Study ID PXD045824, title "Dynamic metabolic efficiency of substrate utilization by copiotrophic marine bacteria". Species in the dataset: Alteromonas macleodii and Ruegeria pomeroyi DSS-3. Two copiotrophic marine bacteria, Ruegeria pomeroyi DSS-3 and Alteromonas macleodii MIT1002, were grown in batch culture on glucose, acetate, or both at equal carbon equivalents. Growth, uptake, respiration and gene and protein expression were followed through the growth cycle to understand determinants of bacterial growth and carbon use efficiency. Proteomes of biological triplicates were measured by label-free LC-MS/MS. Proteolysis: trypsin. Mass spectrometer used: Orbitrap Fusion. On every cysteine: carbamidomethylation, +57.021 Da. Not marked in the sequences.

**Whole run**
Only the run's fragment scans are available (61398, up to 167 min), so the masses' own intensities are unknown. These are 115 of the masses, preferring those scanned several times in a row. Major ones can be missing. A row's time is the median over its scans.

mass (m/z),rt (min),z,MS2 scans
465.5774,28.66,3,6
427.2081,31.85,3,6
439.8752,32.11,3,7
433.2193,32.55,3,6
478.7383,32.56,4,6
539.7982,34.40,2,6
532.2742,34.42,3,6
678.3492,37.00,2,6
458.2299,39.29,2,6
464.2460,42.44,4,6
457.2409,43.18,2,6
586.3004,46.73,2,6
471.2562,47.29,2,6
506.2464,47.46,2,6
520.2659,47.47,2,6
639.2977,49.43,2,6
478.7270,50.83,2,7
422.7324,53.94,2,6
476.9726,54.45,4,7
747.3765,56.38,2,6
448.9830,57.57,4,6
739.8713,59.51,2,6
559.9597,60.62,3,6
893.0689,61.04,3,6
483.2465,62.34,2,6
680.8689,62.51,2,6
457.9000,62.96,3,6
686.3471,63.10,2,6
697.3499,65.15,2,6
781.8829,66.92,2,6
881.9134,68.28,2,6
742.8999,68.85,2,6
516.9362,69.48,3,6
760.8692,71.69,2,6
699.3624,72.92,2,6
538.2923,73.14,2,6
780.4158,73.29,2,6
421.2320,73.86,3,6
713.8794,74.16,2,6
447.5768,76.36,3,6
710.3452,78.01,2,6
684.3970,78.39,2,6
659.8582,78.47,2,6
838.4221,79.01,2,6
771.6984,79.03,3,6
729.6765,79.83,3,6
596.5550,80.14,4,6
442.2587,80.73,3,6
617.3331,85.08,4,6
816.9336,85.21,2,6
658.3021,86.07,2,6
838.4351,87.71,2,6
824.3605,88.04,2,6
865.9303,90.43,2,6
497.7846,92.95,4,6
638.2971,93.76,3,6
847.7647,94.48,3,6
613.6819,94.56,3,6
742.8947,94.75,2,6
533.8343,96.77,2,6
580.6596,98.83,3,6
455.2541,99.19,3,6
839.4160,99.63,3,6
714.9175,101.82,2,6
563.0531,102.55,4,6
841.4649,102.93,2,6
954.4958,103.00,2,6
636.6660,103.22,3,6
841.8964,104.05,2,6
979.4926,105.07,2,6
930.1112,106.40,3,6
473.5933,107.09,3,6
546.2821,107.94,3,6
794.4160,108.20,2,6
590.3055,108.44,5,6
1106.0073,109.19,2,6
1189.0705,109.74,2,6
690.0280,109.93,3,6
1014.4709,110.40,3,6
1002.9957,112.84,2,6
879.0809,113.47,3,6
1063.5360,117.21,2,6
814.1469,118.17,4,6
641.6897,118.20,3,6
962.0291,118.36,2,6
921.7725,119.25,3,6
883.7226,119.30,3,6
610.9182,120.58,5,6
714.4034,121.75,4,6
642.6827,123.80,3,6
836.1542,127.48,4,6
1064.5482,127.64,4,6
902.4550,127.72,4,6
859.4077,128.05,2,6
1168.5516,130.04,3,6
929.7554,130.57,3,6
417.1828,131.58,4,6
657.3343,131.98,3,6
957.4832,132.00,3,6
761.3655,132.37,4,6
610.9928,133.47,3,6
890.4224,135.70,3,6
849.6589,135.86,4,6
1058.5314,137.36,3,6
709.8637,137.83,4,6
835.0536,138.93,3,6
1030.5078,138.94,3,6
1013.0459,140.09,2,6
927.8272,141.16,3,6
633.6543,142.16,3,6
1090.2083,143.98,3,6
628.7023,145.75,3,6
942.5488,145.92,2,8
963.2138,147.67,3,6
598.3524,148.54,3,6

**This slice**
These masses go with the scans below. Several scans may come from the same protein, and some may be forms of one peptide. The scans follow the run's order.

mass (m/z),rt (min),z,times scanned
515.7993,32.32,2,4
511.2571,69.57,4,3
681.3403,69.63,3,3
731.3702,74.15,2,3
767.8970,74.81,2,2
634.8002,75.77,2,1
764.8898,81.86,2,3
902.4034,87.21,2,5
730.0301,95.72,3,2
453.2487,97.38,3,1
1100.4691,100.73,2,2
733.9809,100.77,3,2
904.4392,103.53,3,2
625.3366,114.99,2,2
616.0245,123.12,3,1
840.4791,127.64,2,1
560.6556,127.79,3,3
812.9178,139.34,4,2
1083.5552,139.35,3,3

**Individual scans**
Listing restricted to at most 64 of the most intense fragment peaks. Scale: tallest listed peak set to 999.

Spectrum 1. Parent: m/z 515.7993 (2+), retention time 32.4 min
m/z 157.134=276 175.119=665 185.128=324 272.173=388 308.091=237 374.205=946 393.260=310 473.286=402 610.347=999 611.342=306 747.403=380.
Proposed sequence: ALVHHNALR, probability 0.99
Fragment annotation:
175.119  y1
473.286  y4
610.347  y5
747.403  y6
374.205  y6²⁺
185.128  b2
157.134  a2

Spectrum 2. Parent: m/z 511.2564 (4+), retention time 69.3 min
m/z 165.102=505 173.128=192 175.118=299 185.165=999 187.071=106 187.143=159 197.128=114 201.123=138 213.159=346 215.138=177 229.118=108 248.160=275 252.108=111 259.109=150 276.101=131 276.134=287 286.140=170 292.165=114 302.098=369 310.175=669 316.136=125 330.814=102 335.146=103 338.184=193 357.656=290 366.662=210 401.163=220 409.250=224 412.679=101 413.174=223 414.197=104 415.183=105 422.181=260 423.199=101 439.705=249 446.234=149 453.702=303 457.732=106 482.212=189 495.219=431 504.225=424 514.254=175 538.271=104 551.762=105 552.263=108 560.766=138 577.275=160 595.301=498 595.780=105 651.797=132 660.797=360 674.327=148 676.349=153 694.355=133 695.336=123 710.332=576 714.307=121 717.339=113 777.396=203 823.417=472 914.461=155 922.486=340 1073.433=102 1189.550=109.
Proposed sequence: FQGGHNAGHTLVIDGEVYK, probability 0.99
Fragment annotation:
310.175  y2
595.301  y5
710.332  y6
823.417  y7
922.486  y8
276.134  b2
453.702  b9²⁺
504.225  b10²⁺
560.766  b11²⁺
292.165  y2-H2O
259.109  b2-NH3
495.219  b10-H2O²⁺
551.762  b11-H2O²⁺
252.108  int GGH
286.140  int IDG
302.098  int DGE
401.163  int DGEV
415.183  int IDGE
552.263  b11-H2O²⁺ isotope

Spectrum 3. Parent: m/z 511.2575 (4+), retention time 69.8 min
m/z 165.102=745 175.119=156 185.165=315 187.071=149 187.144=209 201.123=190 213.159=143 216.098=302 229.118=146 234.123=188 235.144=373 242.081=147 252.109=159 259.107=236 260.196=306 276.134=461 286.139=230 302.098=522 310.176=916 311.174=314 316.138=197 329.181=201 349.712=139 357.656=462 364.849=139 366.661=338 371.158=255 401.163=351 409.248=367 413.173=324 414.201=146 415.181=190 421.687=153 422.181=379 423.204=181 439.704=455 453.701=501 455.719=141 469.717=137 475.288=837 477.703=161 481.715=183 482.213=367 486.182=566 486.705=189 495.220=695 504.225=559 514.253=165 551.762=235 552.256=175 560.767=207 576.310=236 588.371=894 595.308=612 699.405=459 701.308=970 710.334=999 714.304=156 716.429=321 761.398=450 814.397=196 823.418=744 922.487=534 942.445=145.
The same precursor as scan 2. Shared peaks include that scan's b9²⁺, b10²⁺, b11²⁺, y2, y5, y6, y7 and y8.
Proposed sequence: FQGGHNAGHTLVIDGEVYK, probability 0.99
Fragment annotation:
310.176  y2
409.248  y3
595.308  y5
710.334  y6
823.418  y7
922.487  y8
276.134  b2
453.701  b9²⁺
504.225  b10²⁺
560.767  b11²⁺
259.107  b2-NH3
495.220  b10-H2O²⁺
551.762  b11-H2O²⁺
552.256  b11-NH3²⁺
252.109  int GGH
286.139  int IDG
302.098  int DGE
401.163  int DGEV
415.181  int IDGE

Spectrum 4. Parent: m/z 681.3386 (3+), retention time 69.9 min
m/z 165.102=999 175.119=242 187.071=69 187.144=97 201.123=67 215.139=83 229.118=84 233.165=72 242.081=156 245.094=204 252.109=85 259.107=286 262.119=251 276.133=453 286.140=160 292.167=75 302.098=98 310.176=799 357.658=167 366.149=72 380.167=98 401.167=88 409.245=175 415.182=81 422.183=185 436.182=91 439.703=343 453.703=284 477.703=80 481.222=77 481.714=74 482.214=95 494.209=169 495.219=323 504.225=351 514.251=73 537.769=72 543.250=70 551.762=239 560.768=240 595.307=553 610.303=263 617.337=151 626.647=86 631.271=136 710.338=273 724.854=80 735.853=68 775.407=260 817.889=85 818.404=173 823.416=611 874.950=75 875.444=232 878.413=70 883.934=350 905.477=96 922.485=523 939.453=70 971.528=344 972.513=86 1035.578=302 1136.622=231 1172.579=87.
The same neutral mass as scan 2, in a different charge state. Recurring here: scan 2's b9²⁺, b10²⁺, b11²⁺, y2, y5, y6, y7 and y8.
Proposed sequence: FQGGHNAGHTLVIDGEVYK, probability 0.99
Fragment annotation:
310.176  y2
409.245  y3
595.307  y5
710.338  y6
823.416  y7
922.485  y8
1035.578  y9
1136.622  y10
883.934  y17²⁺
276.133  b2
453.703  b9²⁺
504.225  b10²⁺
560.768  b11²⁺
610.303  b12²⁺
292.167  y2-H2O
818.404  y15-NH3²⁺
874.950  y17-H2O²⁺
875.444  y17-NH3²⁺
259.107  b2-NH3
495.219  b10-H2O²⁺
551.762  b11-H2O²⁺
939.453  b18-H2O²⁺
187.071  int GE
187.144  int TL-CO
201.123  int ID-CO
215.139  int TL
229.118  int ID
252.109  int HN
286.140  int IDG
302.098  int DGE
366.149  int GGHN
380.167  int QGGH
401.167  int DGEV
415.182  int IDGE

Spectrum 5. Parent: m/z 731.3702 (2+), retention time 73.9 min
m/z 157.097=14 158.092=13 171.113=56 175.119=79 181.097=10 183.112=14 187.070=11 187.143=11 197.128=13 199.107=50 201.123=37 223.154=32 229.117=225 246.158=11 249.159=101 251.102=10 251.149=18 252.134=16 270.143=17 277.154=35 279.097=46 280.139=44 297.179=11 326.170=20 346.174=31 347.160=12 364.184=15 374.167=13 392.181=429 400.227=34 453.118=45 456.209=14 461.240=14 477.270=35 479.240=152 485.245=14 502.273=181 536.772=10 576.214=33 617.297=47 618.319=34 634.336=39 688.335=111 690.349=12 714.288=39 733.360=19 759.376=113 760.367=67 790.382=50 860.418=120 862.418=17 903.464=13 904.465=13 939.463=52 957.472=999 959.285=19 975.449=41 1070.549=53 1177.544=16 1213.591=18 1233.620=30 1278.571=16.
Proposed sequence: LDYLPTAADQQAR, probability 0.99
Fragment annotation:
175.119  y1
246.158  y2
502.273  y4
617.297  y5
688.335  y6
759.376  y7
860.418  y8
957.472  y9
479.240  y9²⁺
1070.549  y10
1233.620  y11
229.117  b2
392.181  b3
158.092  y1-NH3
485.245  y4-NH3
939.463  y9-H2O
374.167  b3-H2O
201.123  a2
364.184  a3
171.113  int PT-CO
181.097  int PT-H2O
187.070  int AD
199.107  int PT
249.159  int YL-CO
251.102  int DY-CO
252.134  int PTA-H2O
270.143  int PTA
277.154  int YL
279.097  int DY
456.209  int PTAAD

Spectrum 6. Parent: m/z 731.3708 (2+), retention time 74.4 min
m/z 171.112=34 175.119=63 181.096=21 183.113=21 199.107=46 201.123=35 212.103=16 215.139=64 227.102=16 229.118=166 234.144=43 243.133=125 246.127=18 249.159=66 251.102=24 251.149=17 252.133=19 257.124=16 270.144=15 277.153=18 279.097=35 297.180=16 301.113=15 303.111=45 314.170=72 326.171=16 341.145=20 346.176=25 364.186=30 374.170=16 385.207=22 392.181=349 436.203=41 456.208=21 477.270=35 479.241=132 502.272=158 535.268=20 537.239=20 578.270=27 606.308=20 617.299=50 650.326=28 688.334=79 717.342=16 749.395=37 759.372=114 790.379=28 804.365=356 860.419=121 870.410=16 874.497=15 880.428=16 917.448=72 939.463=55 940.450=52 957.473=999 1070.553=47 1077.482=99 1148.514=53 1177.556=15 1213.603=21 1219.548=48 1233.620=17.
The same precursor as scan 5. Recurring here: that scan's y5, y6, y7, y8, y9, y9²⁺, y10 and y11.
Proposed sequence: LDYLPTAADQQAR, probability 0.99
Fragment annotation:
175.119  y1
502.272  y4
617.299  y5
688.334  y6
759.372  y7
860.419  y8
957.473  y9
479.241  y9²⁺
1070.553  y10
1233.620  y11
229.118  b2
392.181  b3
939.463  y9-H2O
940.450  y9-NH3
374.170  b3-H2O
201.123  a2
364.186  a3
171.112  int PT-CO
181.096  int PT-H2O
199.107  int PT
249.159  int YL-CO
251.102  int DY-CO
252.133  int PTA-H2O
257.124  int QQ
270.144  int PTA
277.153  int YL
279.097  int DY
456.208  int PTAAD
Looks chimeric with: LEAACLPENMASR (2+, m/z 731.34): b2 243.133, b3 314.170, b4 385.207, y5 578.270, y7 804.365, y8 917.448, y9 1077.482, y10 1148.514, y11 1219.548

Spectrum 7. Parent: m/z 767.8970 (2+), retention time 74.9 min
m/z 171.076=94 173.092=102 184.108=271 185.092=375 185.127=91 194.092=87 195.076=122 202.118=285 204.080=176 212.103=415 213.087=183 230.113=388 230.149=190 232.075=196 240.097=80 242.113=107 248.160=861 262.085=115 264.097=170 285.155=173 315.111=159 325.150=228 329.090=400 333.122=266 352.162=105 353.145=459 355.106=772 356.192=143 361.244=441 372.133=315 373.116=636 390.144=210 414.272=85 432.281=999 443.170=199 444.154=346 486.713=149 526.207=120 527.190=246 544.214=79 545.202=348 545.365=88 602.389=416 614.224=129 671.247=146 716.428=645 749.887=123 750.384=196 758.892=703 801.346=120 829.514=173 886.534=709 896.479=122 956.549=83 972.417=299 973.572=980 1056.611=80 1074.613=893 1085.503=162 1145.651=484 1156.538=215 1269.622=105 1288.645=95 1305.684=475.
Proposed sequence: QTCATSGINGIALTK, probability 0.99
Fragment annotation:
248.160  y2
361.244  y3
432.281  y4
545.365  y5
602.389  y6
716.428  y7
829.514  y8
886.534  y9
973.572  y10
1074.613  y11
1145.651  y12
1305.684  y13
230.113  b2
390.144  b3
230.149  y2-H2O
414.272  y4-H2O
956.549  y10-NH3
1056.611  y11-H2O
1288.645  y13-NH3
212.103  b2-H2O
213.087  b2-NH3
372.133  b3-H2O
373.116  b3-NH3
443.170  b4-H2O
444.154  b4-NH3
544.214  b5-H2O
545.202  b5-NH3
972.417  b10-H2O
1085.503  b11-H2O
1156.538  b12-H2O
1269.622  b13-H2O
202.118  a2
758.892  parent-H2O²⁺
173.092  int AT
185.127  int IA
204.080  int CA-CO
232.075  int CA
262.085  int TC
285.155  int GIN
315.111  int TCA-H2O
333.122  int TCA
356.192  int NGIA

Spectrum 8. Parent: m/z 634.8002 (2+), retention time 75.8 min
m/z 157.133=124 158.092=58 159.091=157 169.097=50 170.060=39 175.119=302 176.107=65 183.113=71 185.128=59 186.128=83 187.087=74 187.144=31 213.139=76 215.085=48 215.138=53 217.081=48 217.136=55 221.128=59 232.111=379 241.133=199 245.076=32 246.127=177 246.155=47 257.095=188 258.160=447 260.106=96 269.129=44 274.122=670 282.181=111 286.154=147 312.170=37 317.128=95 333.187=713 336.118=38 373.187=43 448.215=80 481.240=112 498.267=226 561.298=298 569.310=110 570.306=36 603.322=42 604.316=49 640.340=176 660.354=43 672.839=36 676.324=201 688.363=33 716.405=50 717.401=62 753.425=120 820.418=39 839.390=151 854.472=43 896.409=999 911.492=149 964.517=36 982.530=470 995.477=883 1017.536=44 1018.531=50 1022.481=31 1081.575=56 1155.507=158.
Proposed sequence: ICVGYDLDGTR, probability 0.99
Fragment annotation:
175.119  y1
333.187  y3
448.215  y4
561.298  y5
676.324  y6
839.390  y7
896.409  y8
995.477  y9
1155.507  y10
274.122  b2
373.187  b3
158.092  y1-NH3
246.127  a2
232.111  int CV-CO
260.106  int CV
317.128  int CVG
336.118  int GYD

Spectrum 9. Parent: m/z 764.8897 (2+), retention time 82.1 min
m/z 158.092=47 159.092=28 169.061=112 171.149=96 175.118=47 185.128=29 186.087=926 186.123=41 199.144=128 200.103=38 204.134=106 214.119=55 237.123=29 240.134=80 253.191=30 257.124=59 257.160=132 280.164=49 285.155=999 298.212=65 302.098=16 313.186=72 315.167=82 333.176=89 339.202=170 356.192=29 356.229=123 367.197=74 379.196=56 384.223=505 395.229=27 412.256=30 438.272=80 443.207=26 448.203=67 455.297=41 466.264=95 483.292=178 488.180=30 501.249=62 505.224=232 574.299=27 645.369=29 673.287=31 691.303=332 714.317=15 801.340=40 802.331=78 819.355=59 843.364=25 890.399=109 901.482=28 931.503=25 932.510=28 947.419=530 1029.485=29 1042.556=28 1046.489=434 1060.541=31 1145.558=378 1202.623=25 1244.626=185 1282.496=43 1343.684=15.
Proposed sequence: ANVVVVGAQWGDEGK, probability 0.99
Fragment annotation:
204.134  y2
333.176  y3
448.203  y4
505.224  y5
691.303  y6
819.355  y7
890.399  y8
947.419  y9
1046.489  y10
1145.558  y11
1244.626  y12
1343.684  y13
186.087  b2
285.155  b3
384.223  b4
483.292  b5
186.123  y2-H2O
315.167  y3-H2O
673.287  y6-H2O
802.331  y7-NH3
169.061  b2-NH3
367.197  b4-NH3
466.264  b5-NH3
158.092  a2
257.160  a3
356.229  a4
455.297  a5
171.149  int VV-CO
199.144  int VV
200.103  int AQ
214.119  int NV
257.124  int GAQ
298.212  int VVV
302.098  int GDE
313.186  int NVV
356.192  int VGAQ
412.256  int NVVV
488.180  int WGDE
159.092  Imm-W

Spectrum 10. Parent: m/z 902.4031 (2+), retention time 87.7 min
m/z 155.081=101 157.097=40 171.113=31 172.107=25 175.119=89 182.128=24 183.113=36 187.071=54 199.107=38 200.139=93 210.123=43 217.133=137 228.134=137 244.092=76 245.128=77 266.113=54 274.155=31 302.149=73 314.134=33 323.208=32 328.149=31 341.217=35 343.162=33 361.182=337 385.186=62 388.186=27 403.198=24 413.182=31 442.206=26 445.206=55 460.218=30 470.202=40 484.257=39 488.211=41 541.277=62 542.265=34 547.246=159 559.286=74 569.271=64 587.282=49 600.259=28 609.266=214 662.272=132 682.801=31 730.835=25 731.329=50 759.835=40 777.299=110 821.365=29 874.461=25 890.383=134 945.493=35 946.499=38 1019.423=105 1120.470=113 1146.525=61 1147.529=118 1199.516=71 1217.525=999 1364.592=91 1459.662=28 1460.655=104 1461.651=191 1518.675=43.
Proposed sequence: VGEGPFPTELDDADGER, probability 0.99
Fragment annotation:
175.119  y1
361.182  y3
547.246  y5
662.272  y6
777.299  y7
890.383  y8
1019.423  y9
1120.470  y10
1217.525  y11
609.266  y11²⁺
1364.592  y12
682.801  y12²⁺
1461.651  y13
731.329  y13²⁺
1518.675  y14
759.835  y14²⁺
157.097  b2
343.162  b4
587.282  b6
1199.516  y11-H2O
600.259  y11-H2O²⁺
569.271  b6-H2O
559.286  a6
155.081  int GP
171.113  int PT-CO
187.071  int GE
199.107  int PT
217.133  int PF-CO
244.092  int GEG
245.128  int PF
302.149  int GPF
328.149  int PTE

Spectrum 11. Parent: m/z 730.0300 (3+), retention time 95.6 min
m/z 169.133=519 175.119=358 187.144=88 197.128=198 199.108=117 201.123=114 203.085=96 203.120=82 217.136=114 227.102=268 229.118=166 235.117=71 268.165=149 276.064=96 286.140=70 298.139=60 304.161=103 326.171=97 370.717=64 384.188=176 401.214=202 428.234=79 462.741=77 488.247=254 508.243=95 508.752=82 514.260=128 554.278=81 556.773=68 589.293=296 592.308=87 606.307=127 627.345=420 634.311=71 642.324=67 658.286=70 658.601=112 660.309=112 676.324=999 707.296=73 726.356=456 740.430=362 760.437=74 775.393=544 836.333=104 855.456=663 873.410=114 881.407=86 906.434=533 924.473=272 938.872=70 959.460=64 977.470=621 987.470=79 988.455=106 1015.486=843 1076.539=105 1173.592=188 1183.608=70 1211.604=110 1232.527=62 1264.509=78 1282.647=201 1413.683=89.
Proposed sequence: RVEELIDCPVAMVSTSPER, probability 0.99
Fragment annotation:
175.119  y1
304.161  y2
401.214  y3
488.247  y4
589.293  y5
676.324  y6
775.393  y7
906.434  y8
977.470  y9
1076.539  y10
1173.592  y11
514.260  b4
627.345  b5
740.430  b6
370.717  b6²⁺
855.456  b7
428.234  b7²⁺
1015.486  b8
508.243  b8²⁺
556.773  b9²⁺
1211.604  b10
606.307  b10²⁺
1282.647  b11
1413.683  b12
384.188  y3-NH3
959.460  y9-H2O
1183.608  a10
169.133  int PV-CO
197.128  int PV
199.108  int PE-CO
201.123  int VE-CO
203.085  int AM
227.102  int PE
229.118  int VE
268.165  int PVA
276.064  int DC
286.140  int TSP

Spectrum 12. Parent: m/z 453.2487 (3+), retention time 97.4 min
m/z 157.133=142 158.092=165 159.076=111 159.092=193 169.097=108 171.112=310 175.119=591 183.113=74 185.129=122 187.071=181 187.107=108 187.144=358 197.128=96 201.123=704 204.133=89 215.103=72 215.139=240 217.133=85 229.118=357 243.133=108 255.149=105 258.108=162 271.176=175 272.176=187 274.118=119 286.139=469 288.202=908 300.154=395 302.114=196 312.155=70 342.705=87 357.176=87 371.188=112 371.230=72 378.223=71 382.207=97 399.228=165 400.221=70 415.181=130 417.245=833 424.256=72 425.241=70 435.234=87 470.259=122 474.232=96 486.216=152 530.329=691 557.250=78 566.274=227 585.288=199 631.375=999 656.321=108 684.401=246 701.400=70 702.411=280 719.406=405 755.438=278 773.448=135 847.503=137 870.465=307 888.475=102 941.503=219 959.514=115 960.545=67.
Proposed sequence: VADLADAATLELR, probability 0.99
Fragment annotation:
175.119  y1
288.202  y2
417.245  y3
530.329  y4
631.375  y5
702.411  y6
773.448  y7
888.475  y8
959.514  y9
171.112  b2
286.139  b3
470.259  b5
585.288  b6
656.321  b7
158.092  y1-NH3
271.176  y2-NH3
400.221  y3-NH3
684.401  y6-H2O
342.705  y6-H2O²⁺
755.438  y7-H2O
378.223  y7-H2O²⁺
870.465  y8-H2O
157.133  int LA-CO
159.076  int AD-CO
185.129  int LA
187.071  int AD
187.144  int TL-CO
197.128  int TL-H2O
201.123  int DL-CO
215.139  int TL
229.118  int DL
243.133  int LE
258.108  int ADA
300.154  int ADL
415.181  int DLAD

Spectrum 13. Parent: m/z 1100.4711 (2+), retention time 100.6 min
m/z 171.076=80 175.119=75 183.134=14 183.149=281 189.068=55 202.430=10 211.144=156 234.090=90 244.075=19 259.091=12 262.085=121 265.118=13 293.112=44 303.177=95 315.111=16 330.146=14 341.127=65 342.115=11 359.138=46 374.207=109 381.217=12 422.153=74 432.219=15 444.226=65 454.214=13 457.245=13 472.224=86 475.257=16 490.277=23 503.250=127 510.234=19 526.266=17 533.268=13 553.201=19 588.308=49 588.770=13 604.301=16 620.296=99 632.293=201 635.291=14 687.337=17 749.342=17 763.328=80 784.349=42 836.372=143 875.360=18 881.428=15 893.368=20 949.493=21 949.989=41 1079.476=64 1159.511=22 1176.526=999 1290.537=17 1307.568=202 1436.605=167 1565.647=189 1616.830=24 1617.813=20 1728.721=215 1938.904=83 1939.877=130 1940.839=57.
Proposed sequence: CTPIYEEMPGWSESTEGAR, probability 0.99
Fragment annotation:
175.119  y1
303.177  y3
432.219  y4
533.268  y5
620.296  y6
749.342  y7
836.372  y8
1079.476  y10
1176.526  y11
588.770  y11²⁺
1307.568  y12
1436.605  y13
1565.647  y14
1728.721  y15
262.085  b2
359.138  b3
472.224  b4
635.291  b5
893.368  b7
1159.511  y11-NH3
1290.537  y12-NH3
244.075  b2-H2O
341.127  b3-H2O
454.214  b4-H2O
875.360  b7-H2O
234.090  a2
444.226  a4
183.149  int PI-CO
211.144  int PI
259.091  int EE
265.118  int YE-CO
293.112  int YE
374.207  int PIY
422.153  int YEE
475.257  int TPIY
503.250  int PIYE
632.293  int PIYEE
763.328  int PIYEEM

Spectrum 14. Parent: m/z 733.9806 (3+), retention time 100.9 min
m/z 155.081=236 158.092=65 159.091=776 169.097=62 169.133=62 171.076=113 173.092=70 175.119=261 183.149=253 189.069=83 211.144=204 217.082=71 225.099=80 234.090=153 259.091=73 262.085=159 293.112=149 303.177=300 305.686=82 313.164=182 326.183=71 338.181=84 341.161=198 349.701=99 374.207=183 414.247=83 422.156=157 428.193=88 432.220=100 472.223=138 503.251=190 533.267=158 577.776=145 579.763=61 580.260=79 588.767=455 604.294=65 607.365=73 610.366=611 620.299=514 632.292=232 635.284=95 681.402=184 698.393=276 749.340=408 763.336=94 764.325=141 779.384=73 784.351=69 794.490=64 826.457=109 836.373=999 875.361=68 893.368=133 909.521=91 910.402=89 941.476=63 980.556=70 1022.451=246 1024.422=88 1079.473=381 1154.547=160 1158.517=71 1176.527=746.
Same neutral mass as scan 13, at another charge and at about the same time. Recurring here: that scan's y4, y5, y6, y7, y8, y10, y11 and y11²⁺.
Proposed sequence: CTPIYEEMPGWSESTEGAR, probability 0.99
Fragment annotation:
175.119  y1
303.177  y3
432.220  y4
533.267  y5
620.299  y6
749.340  y7
836.373  y8
1022.451  y9
1079.473  y10
1176.527  y11
588.767  y11²⁺
262.085  b2
472.223  b4
635.284  b5
764.325  b6
893.368  b7
158.092  y1-NH3
1158.517  y11-H2O
579.763  y11-H2O²⁺
580.260  y11-NH3²⁺
875.361  b7-H2O
234.090  a2
155.081  int PG
183.149  int PI-CO
211.144  int PI
217.082  int SE
259.091  int EE
293.112  int YE
341.161  int PGW
374.207  int PIY
422.156  int YEE
428.193  int PGWS
503.251  int PIYE
632.292  int PIYEE
763.336  int PIYEEM
159.091  Imm-W

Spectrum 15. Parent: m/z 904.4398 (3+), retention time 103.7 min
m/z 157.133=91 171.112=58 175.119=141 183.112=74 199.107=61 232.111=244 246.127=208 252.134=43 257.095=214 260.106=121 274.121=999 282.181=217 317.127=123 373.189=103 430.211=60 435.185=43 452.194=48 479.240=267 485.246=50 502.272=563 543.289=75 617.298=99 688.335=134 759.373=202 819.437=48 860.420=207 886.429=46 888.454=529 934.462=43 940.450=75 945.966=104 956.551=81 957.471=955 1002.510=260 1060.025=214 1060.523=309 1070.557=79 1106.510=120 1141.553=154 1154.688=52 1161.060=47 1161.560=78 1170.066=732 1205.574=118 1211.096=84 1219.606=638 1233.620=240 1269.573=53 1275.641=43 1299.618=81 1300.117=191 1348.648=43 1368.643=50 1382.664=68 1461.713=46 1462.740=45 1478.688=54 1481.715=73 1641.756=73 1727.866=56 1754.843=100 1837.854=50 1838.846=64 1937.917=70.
Relative to scan 6, the neutral mass is about 1249.57 Da heavier. The peaks in common include scan 6's y5, y6, y7, y8, y9, y9²⁺, y10 and y11. Shifted by that mass: scan 6's b2 to 1478.688 (b13 here), b3 to 1641.756 (b14 here).
Proposed sequence: ICVGYDLDGTRLDYLPTAADQQAR, probability 0.99
Fragment annotation:
175.119  y1
502.272  y4
617.298  y5
688.335  y6
759.373  y7
860.420  y8
957.471  y9
479.240  y9²⁺
1070.557  y10
1233.620  y11
1348.648  y12
888.454  y16²⁺
945.966  y17²⁺
1002.510  y18²⁺
1060.025  y19²⁺
1141.553  y20²⁺
1170.066  y21²⁺
1219.606  y22²⁺
1299.618  y23²⁺
274.121  b2
373.189  b3
430.211  b4
1478.688  b13
1641.756  b14
1754.843  b15
485.246  y4-NH3
940.450  y9-NH3
1161.560  y21-NH3²⁺
1211.096  y22-NH3²⁺
246.127  a2
171.112  int PT-CO
199.107  int PT
232.111  int CV-CO
260.106  int CV
317.127  int CVG
435.185  int VGYD
1060.523  y19²⁺ isotope
1300.117  y23²⁺ isotope

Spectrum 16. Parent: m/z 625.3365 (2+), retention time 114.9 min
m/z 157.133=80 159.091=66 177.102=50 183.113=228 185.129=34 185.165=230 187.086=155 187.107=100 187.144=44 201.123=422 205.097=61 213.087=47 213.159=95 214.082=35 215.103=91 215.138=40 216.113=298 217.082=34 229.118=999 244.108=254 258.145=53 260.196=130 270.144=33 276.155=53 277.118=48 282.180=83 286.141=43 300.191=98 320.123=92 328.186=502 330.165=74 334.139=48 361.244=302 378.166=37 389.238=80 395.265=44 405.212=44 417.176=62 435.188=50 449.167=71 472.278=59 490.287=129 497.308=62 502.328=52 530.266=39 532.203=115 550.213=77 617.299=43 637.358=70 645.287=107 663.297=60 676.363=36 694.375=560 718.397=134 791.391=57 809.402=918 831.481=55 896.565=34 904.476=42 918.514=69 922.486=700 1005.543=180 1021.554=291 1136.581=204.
Proposed sequence: LDVLDGFETLK, probability 0.99
Fragment annotation:
260.196  y2
361.244  y3
490.287  y4
637.358  y5
694.375  y6
809.402  y7
922.486  y8
1021.554  y9
1136.581  y10
229.118  b2
328.186  b3
472.278  y4-H2O
676.363  y6-H2O
791.391  y7-H2O
904.476  y8-H2O
201.123  a2
300.191  a3
177.102  int GF-CO
185.165  int VL-CO
187.107  int DV-CO
187.144  int TL-CO
205.097  int GF
213.159  int VL
215.103  int DV
215.138  int TL
277.118  int FE
286.141  int LDG
320.123  int DGF
334.139  int GFE
378.166  int FET
435.188  int GFET
449.167  int DGFE

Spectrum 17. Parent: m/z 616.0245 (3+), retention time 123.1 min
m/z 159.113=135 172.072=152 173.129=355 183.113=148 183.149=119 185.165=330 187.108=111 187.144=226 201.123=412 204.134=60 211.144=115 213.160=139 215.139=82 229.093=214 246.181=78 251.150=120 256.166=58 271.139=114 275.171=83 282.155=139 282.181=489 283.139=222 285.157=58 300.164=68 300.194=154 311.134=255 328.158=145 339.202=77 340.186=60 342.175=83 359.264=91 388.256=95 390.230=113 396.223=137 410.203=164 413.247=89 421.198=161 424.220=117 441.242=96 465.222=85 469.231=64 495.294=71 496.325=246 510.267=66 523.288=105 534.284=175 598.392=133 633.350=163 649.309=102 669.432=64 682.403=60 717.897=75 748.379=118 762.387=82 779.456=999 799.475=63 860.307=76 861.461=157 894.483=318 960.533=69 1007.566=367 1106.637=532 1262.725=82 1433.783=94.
Proposed sequence: LSVIGNGVVLDPWHLVK, probability 0.99
Fragment annotation:
246.181  y2
359.264  y3
496.325  y4
682.403  y5
779.456  y6
390.230  y6²⁺
894.483  y7
1007.566  y8
1106.637  y9
1262.725  y11
1433.783  y13
201.123  b2
300.194  b3
183.113  b2-H2O
282.181  b3-H2O
173.129  a2
159.113  int SV-CO
172.072  int GN
185.165  int VI-CO
187.108  int SV
213.160  int VI
229.093  int GNG
251.150  int HL
256.166  int GVV
271.139  int NGV
285.157  int IGN
342.175  int IGNG
421.198  int PWH
534.284  int PWHL
633.350  int PWHLV
Looks chimeric with: TIETPLEEMEAPILAGK (3+, m/z 614.66): y2 204.134, b2 215.139, y3 275.171, y4 388.256, y6 598.392, y7 669.432

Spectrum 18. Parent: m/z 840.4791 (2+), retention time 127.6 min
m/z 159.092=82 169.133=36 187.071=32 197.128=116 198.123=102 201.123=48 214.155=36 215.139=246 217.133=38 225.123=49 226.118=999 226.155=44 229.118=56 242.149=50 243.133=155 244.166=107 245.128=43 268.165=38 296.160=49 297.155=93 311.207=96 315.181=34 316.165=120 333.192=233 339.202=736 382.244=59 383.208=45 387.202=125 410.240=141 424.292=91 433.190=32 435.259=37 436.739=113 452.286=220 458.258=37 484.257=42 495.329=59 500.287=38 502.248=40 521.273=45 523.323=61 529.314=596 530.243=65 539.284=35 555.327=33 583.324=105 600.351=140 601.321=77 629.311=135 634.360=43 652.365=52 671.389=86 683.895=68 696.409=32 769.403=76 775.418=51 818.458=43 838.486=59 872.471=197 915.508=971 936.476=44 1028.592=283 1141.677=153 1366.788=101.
Proposed sequence: EIAPQILPFAAPVWK, probability 0.99
Fragment annotation:
333.192  y2
529.314  y4
600.351  y5
671.389  y6
818.458  y7
915.508  y8
458.258  y8²⁺
1028.592  y9
1141.677  y10
1366.788  y12
683.895  y12²⁺
243.133  b2
539.284  b5
652.365  b6
315.181  y2-H2O
316.165  y2-NH3
583.324  y5-NH3
225.123  b2-H2O
296.160  b3-H2O
521.273  b5-H2O
634.360  b6-H2O
215.139  a2
169.133  int PV-CO
197.128  int PV
198.123  int PQ-CO
214.155  int QI-CO
217.133  int PF-CO
226.118  int PQ
242.149  int QI
245.128  int PF
268.165  int APV
297.155  int APQ
339.202  int PQI
383.208  int PVW
387.202  int PFAA
410.240  int IAPQ
452.286  int PQIL
484.257  int PFAAP
696.409  int PQILPF
159.092  Imm-W

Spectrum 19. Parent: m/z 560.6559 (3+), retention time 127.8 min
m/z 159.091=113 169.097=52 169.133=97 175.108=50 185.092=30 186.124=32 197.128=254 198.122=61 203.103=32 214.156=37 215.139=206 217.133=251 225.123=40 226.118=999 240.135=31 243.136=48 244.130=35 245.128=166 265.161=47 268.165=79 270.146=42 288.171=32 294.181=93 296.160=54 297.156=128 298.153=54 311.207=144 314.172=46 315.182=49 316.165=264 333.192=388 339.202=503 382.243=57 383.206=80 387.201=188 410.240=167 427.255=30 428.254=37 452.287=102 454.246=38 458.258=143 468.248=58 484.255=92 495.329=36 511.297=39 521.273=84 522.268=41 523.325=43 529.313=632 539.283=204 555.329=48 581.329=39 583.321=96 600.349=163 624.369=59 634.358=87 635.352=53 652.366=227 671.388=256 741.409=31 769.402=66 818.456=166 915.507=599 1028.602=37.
The same neutral mass as scan 18, in a different charge state and at about the same time. Shared peaks include that scan's y2, y4, y5, y6, y7, y8, y8²⁺ and y9.
Proposed sequence: EIAPQILPFAAPVWK, probability 0.99
Fragment annotation:
333.192  y2
529.313  y4
265.161  y4²⁺
600.349  y5
671.388  y6
818.456  y7
915.507  y8
458.258  y8²⁺
1028.602  y9
243.136  b2
314.172  b3
539.283  b5
652.366  b6
315.182  y2-H2O
316.165  y2-NH3
583.321  y5-NH3
225.123  b2-H2O
296.160  b3-H2O
521.273  b5-H2O
634.358  b6-H2O
215.139  a2
624.369  a6
169.097  int AP
169.133  int PV-CO
197.128  int PV
198.122  int PQ-CO
217.133  int PF-CO
226.118  int PQ
240.135  int AAP
245.128  int PF
268.165  int APV
297.156  int APQ
339.202  int PQI
383.206  int PVW
387.201  int PFAA
410.240  int IAPQ
452.287  int PQIL
454.246  int APVW
484.255  int PFAAP
159.091  Imm-W

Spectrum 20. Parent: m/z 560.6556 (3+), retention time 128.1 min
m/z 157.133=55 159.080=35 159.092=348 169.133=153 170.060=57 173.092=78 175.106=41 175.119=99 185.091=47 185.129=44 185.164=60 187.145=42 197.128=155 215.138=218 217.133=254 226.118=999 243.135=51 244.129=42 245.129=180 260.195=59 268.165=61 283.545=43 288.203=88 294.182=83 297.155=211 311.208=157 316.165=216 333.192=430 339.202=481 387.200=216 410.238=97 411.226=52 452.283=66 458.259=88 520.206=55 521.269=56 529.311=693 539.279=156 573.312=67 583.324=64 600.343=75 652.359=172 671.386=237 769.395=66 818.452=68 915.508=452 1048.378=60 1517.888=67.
The same precursor as scan 19 and at about the same time. The peaks in common include that scan's b6, y2, y4, y5, y6, y7, y8 and y8²⁺.
Proposed sequence: EIAPQILPFAAPVWK, probability 0.99
Fragment annotation:
333.192  y2
529.311  y4
600.343  y5
671.386  y6
818.452  y7
915.508  y8
458.259  y8²⁺
243.135  b2
411.226  b4
539.279  b5
652.359  b6
316.165  y2-NH3
583.324  y5-NH3
521.269  b5-H2O
215.138  a2
157.133  int IA-CO
169.133  int PV-CO
185.129  int IA
197.128  int PV
217.133  int PF-CO
226.118  int PQ
245.129  int PF
268.165  int APV
297.155  int APQ
339.202  int PQI
387.200  int PFAA
410.238  int IAPQ
452.283  int PQIL
159.092  Imm-W

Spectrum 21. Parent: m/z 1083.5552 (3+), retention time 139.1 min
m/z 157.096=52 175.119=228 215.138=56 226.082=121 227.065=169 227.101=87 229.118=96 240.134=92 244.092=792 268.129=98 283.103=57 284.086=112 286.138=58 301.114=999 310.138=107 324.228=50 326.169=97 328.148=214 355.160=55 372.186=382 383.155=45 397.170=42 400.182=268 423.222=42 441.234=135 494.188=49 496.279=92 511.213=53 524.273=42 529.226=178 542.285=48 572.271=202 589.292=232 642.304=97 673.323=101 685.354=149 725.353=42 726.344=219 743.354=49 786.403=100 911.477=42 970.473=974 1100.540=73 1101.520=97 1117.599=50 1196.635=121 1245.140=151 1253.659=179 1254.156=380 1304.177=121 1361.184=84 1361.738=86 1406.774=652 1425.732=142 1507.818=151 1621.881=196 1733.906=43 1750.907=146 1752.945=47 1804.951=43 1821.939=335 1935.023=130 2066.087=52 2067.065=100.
Proposed sequence: DQGVEITPETLMIAENTPLILPFHGELDR, probability 0.99
Fragment annotation:
175.119  y1
589.292  y5
726.344  y6
970.473  y8
542.285  y9²⁺
1196.635  y10
1406.774  y12
1507.818  y13
1621.881  y14
1750.907  y15
1821.939  y16
911.477  y16²⁺
1935.023  y17
2066.087  y18
1253.659  y22²⁺
1304.177  y23²⁺
244.092  b2
301.114  b3
400.182  b4
529.226  b5
642.304  b6
743.354  b7
572.271  y5-NH3
355.160  y6-NH3²⁺
1733.906  y15-NH3
1245.140  y22-NH3²⁺
226.082  b2-H2O
227.065  b2-NH3
283.103  b3-H2O
284.086  b3-NH3
383.155  b4-NH3
511.213  b5-H2O
725.353  b7-H2O
372.186  a4
157.096  int GV
215.138  int IT
227.101  int PE
229.118  int VE
268.129  int GVE-H2O
286.138  int GVE
310.138  int TPE-H2O
324.228  int PLI
328.148  int TPE
441.234  int EITP
685.354  int PETLMI
1254.156  y22²⁺ isotope

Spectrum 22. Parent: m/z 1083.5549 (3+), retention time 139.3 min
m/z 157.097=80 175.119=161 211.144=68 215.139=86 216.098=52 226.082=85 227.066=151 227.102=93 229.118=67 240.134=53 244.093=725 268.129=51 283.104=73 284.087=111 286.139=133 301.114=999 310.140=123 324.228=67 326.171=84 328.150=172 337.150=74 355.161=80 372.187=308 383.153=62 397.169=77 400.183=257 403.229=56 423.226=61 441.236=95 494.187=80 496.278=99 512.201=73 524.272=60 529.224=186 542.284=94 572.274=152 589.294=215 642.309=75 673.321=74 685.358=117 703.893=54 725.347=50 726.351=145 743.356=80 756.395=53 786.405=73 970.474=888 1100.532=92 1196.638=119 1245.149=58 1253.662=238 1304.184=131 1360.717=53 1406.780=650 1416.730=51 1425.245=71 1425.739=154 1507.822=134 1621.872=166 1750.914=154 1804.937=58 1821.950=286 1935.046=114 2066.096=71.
The same precursor as scan 21 and at about the same time. Recurring here: scan 21's y12, y13, y14, y15, y16, y17, y22²⁺ and y23²⁺.
Proposed sequence: DQGVEITPETLMIAENTPLILPFHGELDR, probability 0.99
Fragment annotation:
175.119  y1
403.229  y3
589.294  y5
726.351  y6
970.474  y8
542.284  y9²⁺
1196.638  y10
1406.780  y12
703.893  y12²⁺
1507.822  y13
1621.872  y14
1750.914  y15
1821.950  y16
1935.046  y17
1253.662  y22²⁺
1304.184  y23²⁺
1360.717  y24²⁺
1425.245  y25²⁺
244.093  b2
301.114  b3
400.183  b4
529.224  b5
642.309  b6
743.356  b7
572.274  y5-NH3
1804.937  y16-NH3
1245.149  y22-NH3²⁺
1416.730  y25-NH3²⁺
226.082  b2-H2O
227.066  b2-NH3
283.104  b3-H2O
284.087  b3-NH3
383.153  b4-NH3
512.201  b5-NH3
725.347  b7-H2O
216.098  a2
372.187  a4
157.097  int GV
211.144  int PL
215.139  int IT
227.102  int PE
229.118  int VE
268.129  int GVE-H2O
286.139  int GVE
310.140  int TPE-H2O
324.228  int PLI
328.150  int TPE
441.236  int EITP
685.358  int PETLMI
1425.739  y25²⁺ isotope

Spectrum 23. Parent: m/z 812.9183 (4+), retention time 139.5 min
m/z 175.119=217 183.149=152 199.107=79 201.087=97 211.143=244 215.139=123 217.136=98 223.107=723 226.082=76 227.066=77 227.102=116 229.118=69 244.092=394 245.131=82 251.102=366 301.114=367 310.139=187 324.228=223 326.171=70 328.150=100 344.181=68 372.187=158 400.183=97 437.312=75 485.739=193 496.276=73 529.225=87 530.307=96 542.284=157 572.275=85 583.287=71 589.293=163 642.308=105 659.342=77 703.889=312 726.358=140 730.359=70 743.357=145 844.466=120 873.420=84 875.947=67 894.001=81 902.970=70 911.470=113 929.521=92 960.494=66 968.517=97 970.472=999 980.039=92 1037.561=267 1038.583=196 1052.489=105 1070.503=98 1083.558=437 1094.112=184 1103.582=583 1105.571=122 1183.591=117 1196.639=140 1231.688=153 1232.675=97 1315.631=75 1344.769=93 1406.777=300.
Same neutral mass as scan 21, at another charge and at about the same time. Recurring here: scan 21's y1, y5, y6, y8, y9²⁺, y10, y12 and y16²⁺.
Proposed sequence: DQGVEITPETLMIAENTPLILPFHGELDR, probability 0.99
Fragment annotation:
175.119  y1
589.293  y5
726.358  y6
873.420  y7
970.472  y8
485.739  y8²⁺
1083.558  y9
542.284  y9²⁺
1196.639  y10
1406.777  y12
703.889  y12²⁺
911.470  y16²⁺
244.092  b2
301.114  b3
400.183  b4
529.225  b5
642.308  b6
743.357  b7
1070.503  b10
1183.591  b11
902.970  y16-NH3²⁺
226.082  b2-H2O
227.066  b2-NH3
1052.489  b10-H2O
372.187  a4
183.149  int PL-CO
199.107  int TP
201.087  int AE
211.143  int PL
215.139  int IT
217.136  int LM-CO
227.102  int PE
229.118  int VE
245.131  int LM
310.139  int TPE-H2O
324.228  int PLI
326.171  int EIT-H2O
328.150  int TPE
344.181  int EIT
437.312  int PLIL
572.275  int PETLM
Looks chimeric with: SYIDTAVTEILKPSFLEGLGAGR (3+, m/z 813.11): b2 251.102, y6 530.307, y7 659.342, y11 1103.582, y13 1344.769

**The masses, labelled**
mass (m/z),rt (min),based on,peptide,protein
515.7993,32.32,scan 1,ALVHHNALR,purA
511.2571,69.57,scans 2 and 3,FQGGHNAGHTLVIDGEVYK,purA
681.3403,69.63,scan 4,FQGGHNAGHTLVIDGEVYK,purA
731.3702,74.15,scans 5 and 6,LDYLPTAADQQAR,purA
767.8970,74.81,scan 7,QTCATSGINGIALTK,purA
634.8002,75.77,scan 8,ICVGYDLDGTR,purA
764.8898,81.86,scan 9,ANVVVVGAQWGDEGK,purA
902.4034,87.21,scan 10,VGEGPFPTELDDADGER,purA
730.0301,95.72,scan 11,RVEELIDCPVAMVSTSPER,purA
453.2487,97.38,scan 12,VADLADAATLELR,purA
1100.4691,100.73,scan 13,CTPIYEEMPGWSESTEGAR,purA
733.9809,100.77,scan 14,CTPIYEEMPGWSESTEGAR,purA
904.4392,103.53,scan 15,ICVGYDLDGTRLDYLPTAADQQAR,purA
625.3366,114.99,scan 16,LDVLDGFETLK,purA
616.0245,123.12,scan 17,LSVIGNGVVLDPWHLVK,purA
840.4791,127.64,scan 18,EIAPQILPFAAPVWK,purA
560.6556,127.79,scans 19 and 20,EIAPQILPFAAPVWK,purA
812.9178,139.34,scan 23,DQGVEITPETLMIAENTPLILPFHGELDR,purA
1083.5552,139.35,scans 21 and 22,DQGVEITPETLMIAENTPLILPFHGELDR,purA

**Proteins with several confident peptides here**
- Scans 1, 2, 3, 4, 5, 6, 7, 8, 9, 10, 11, 12, 13, 14, 15, 16, 17, 18, 19, 20, 21, 22 and 23: 15 peptides of Adenylosuccinate synthetase (purA, Q5LTU4). These scans cover residues 2-16, 33-51, 65-81, 88-116, 149-161, 165-173, 192-206, 273-289, 317-385 and 400-418 of its 430 residues.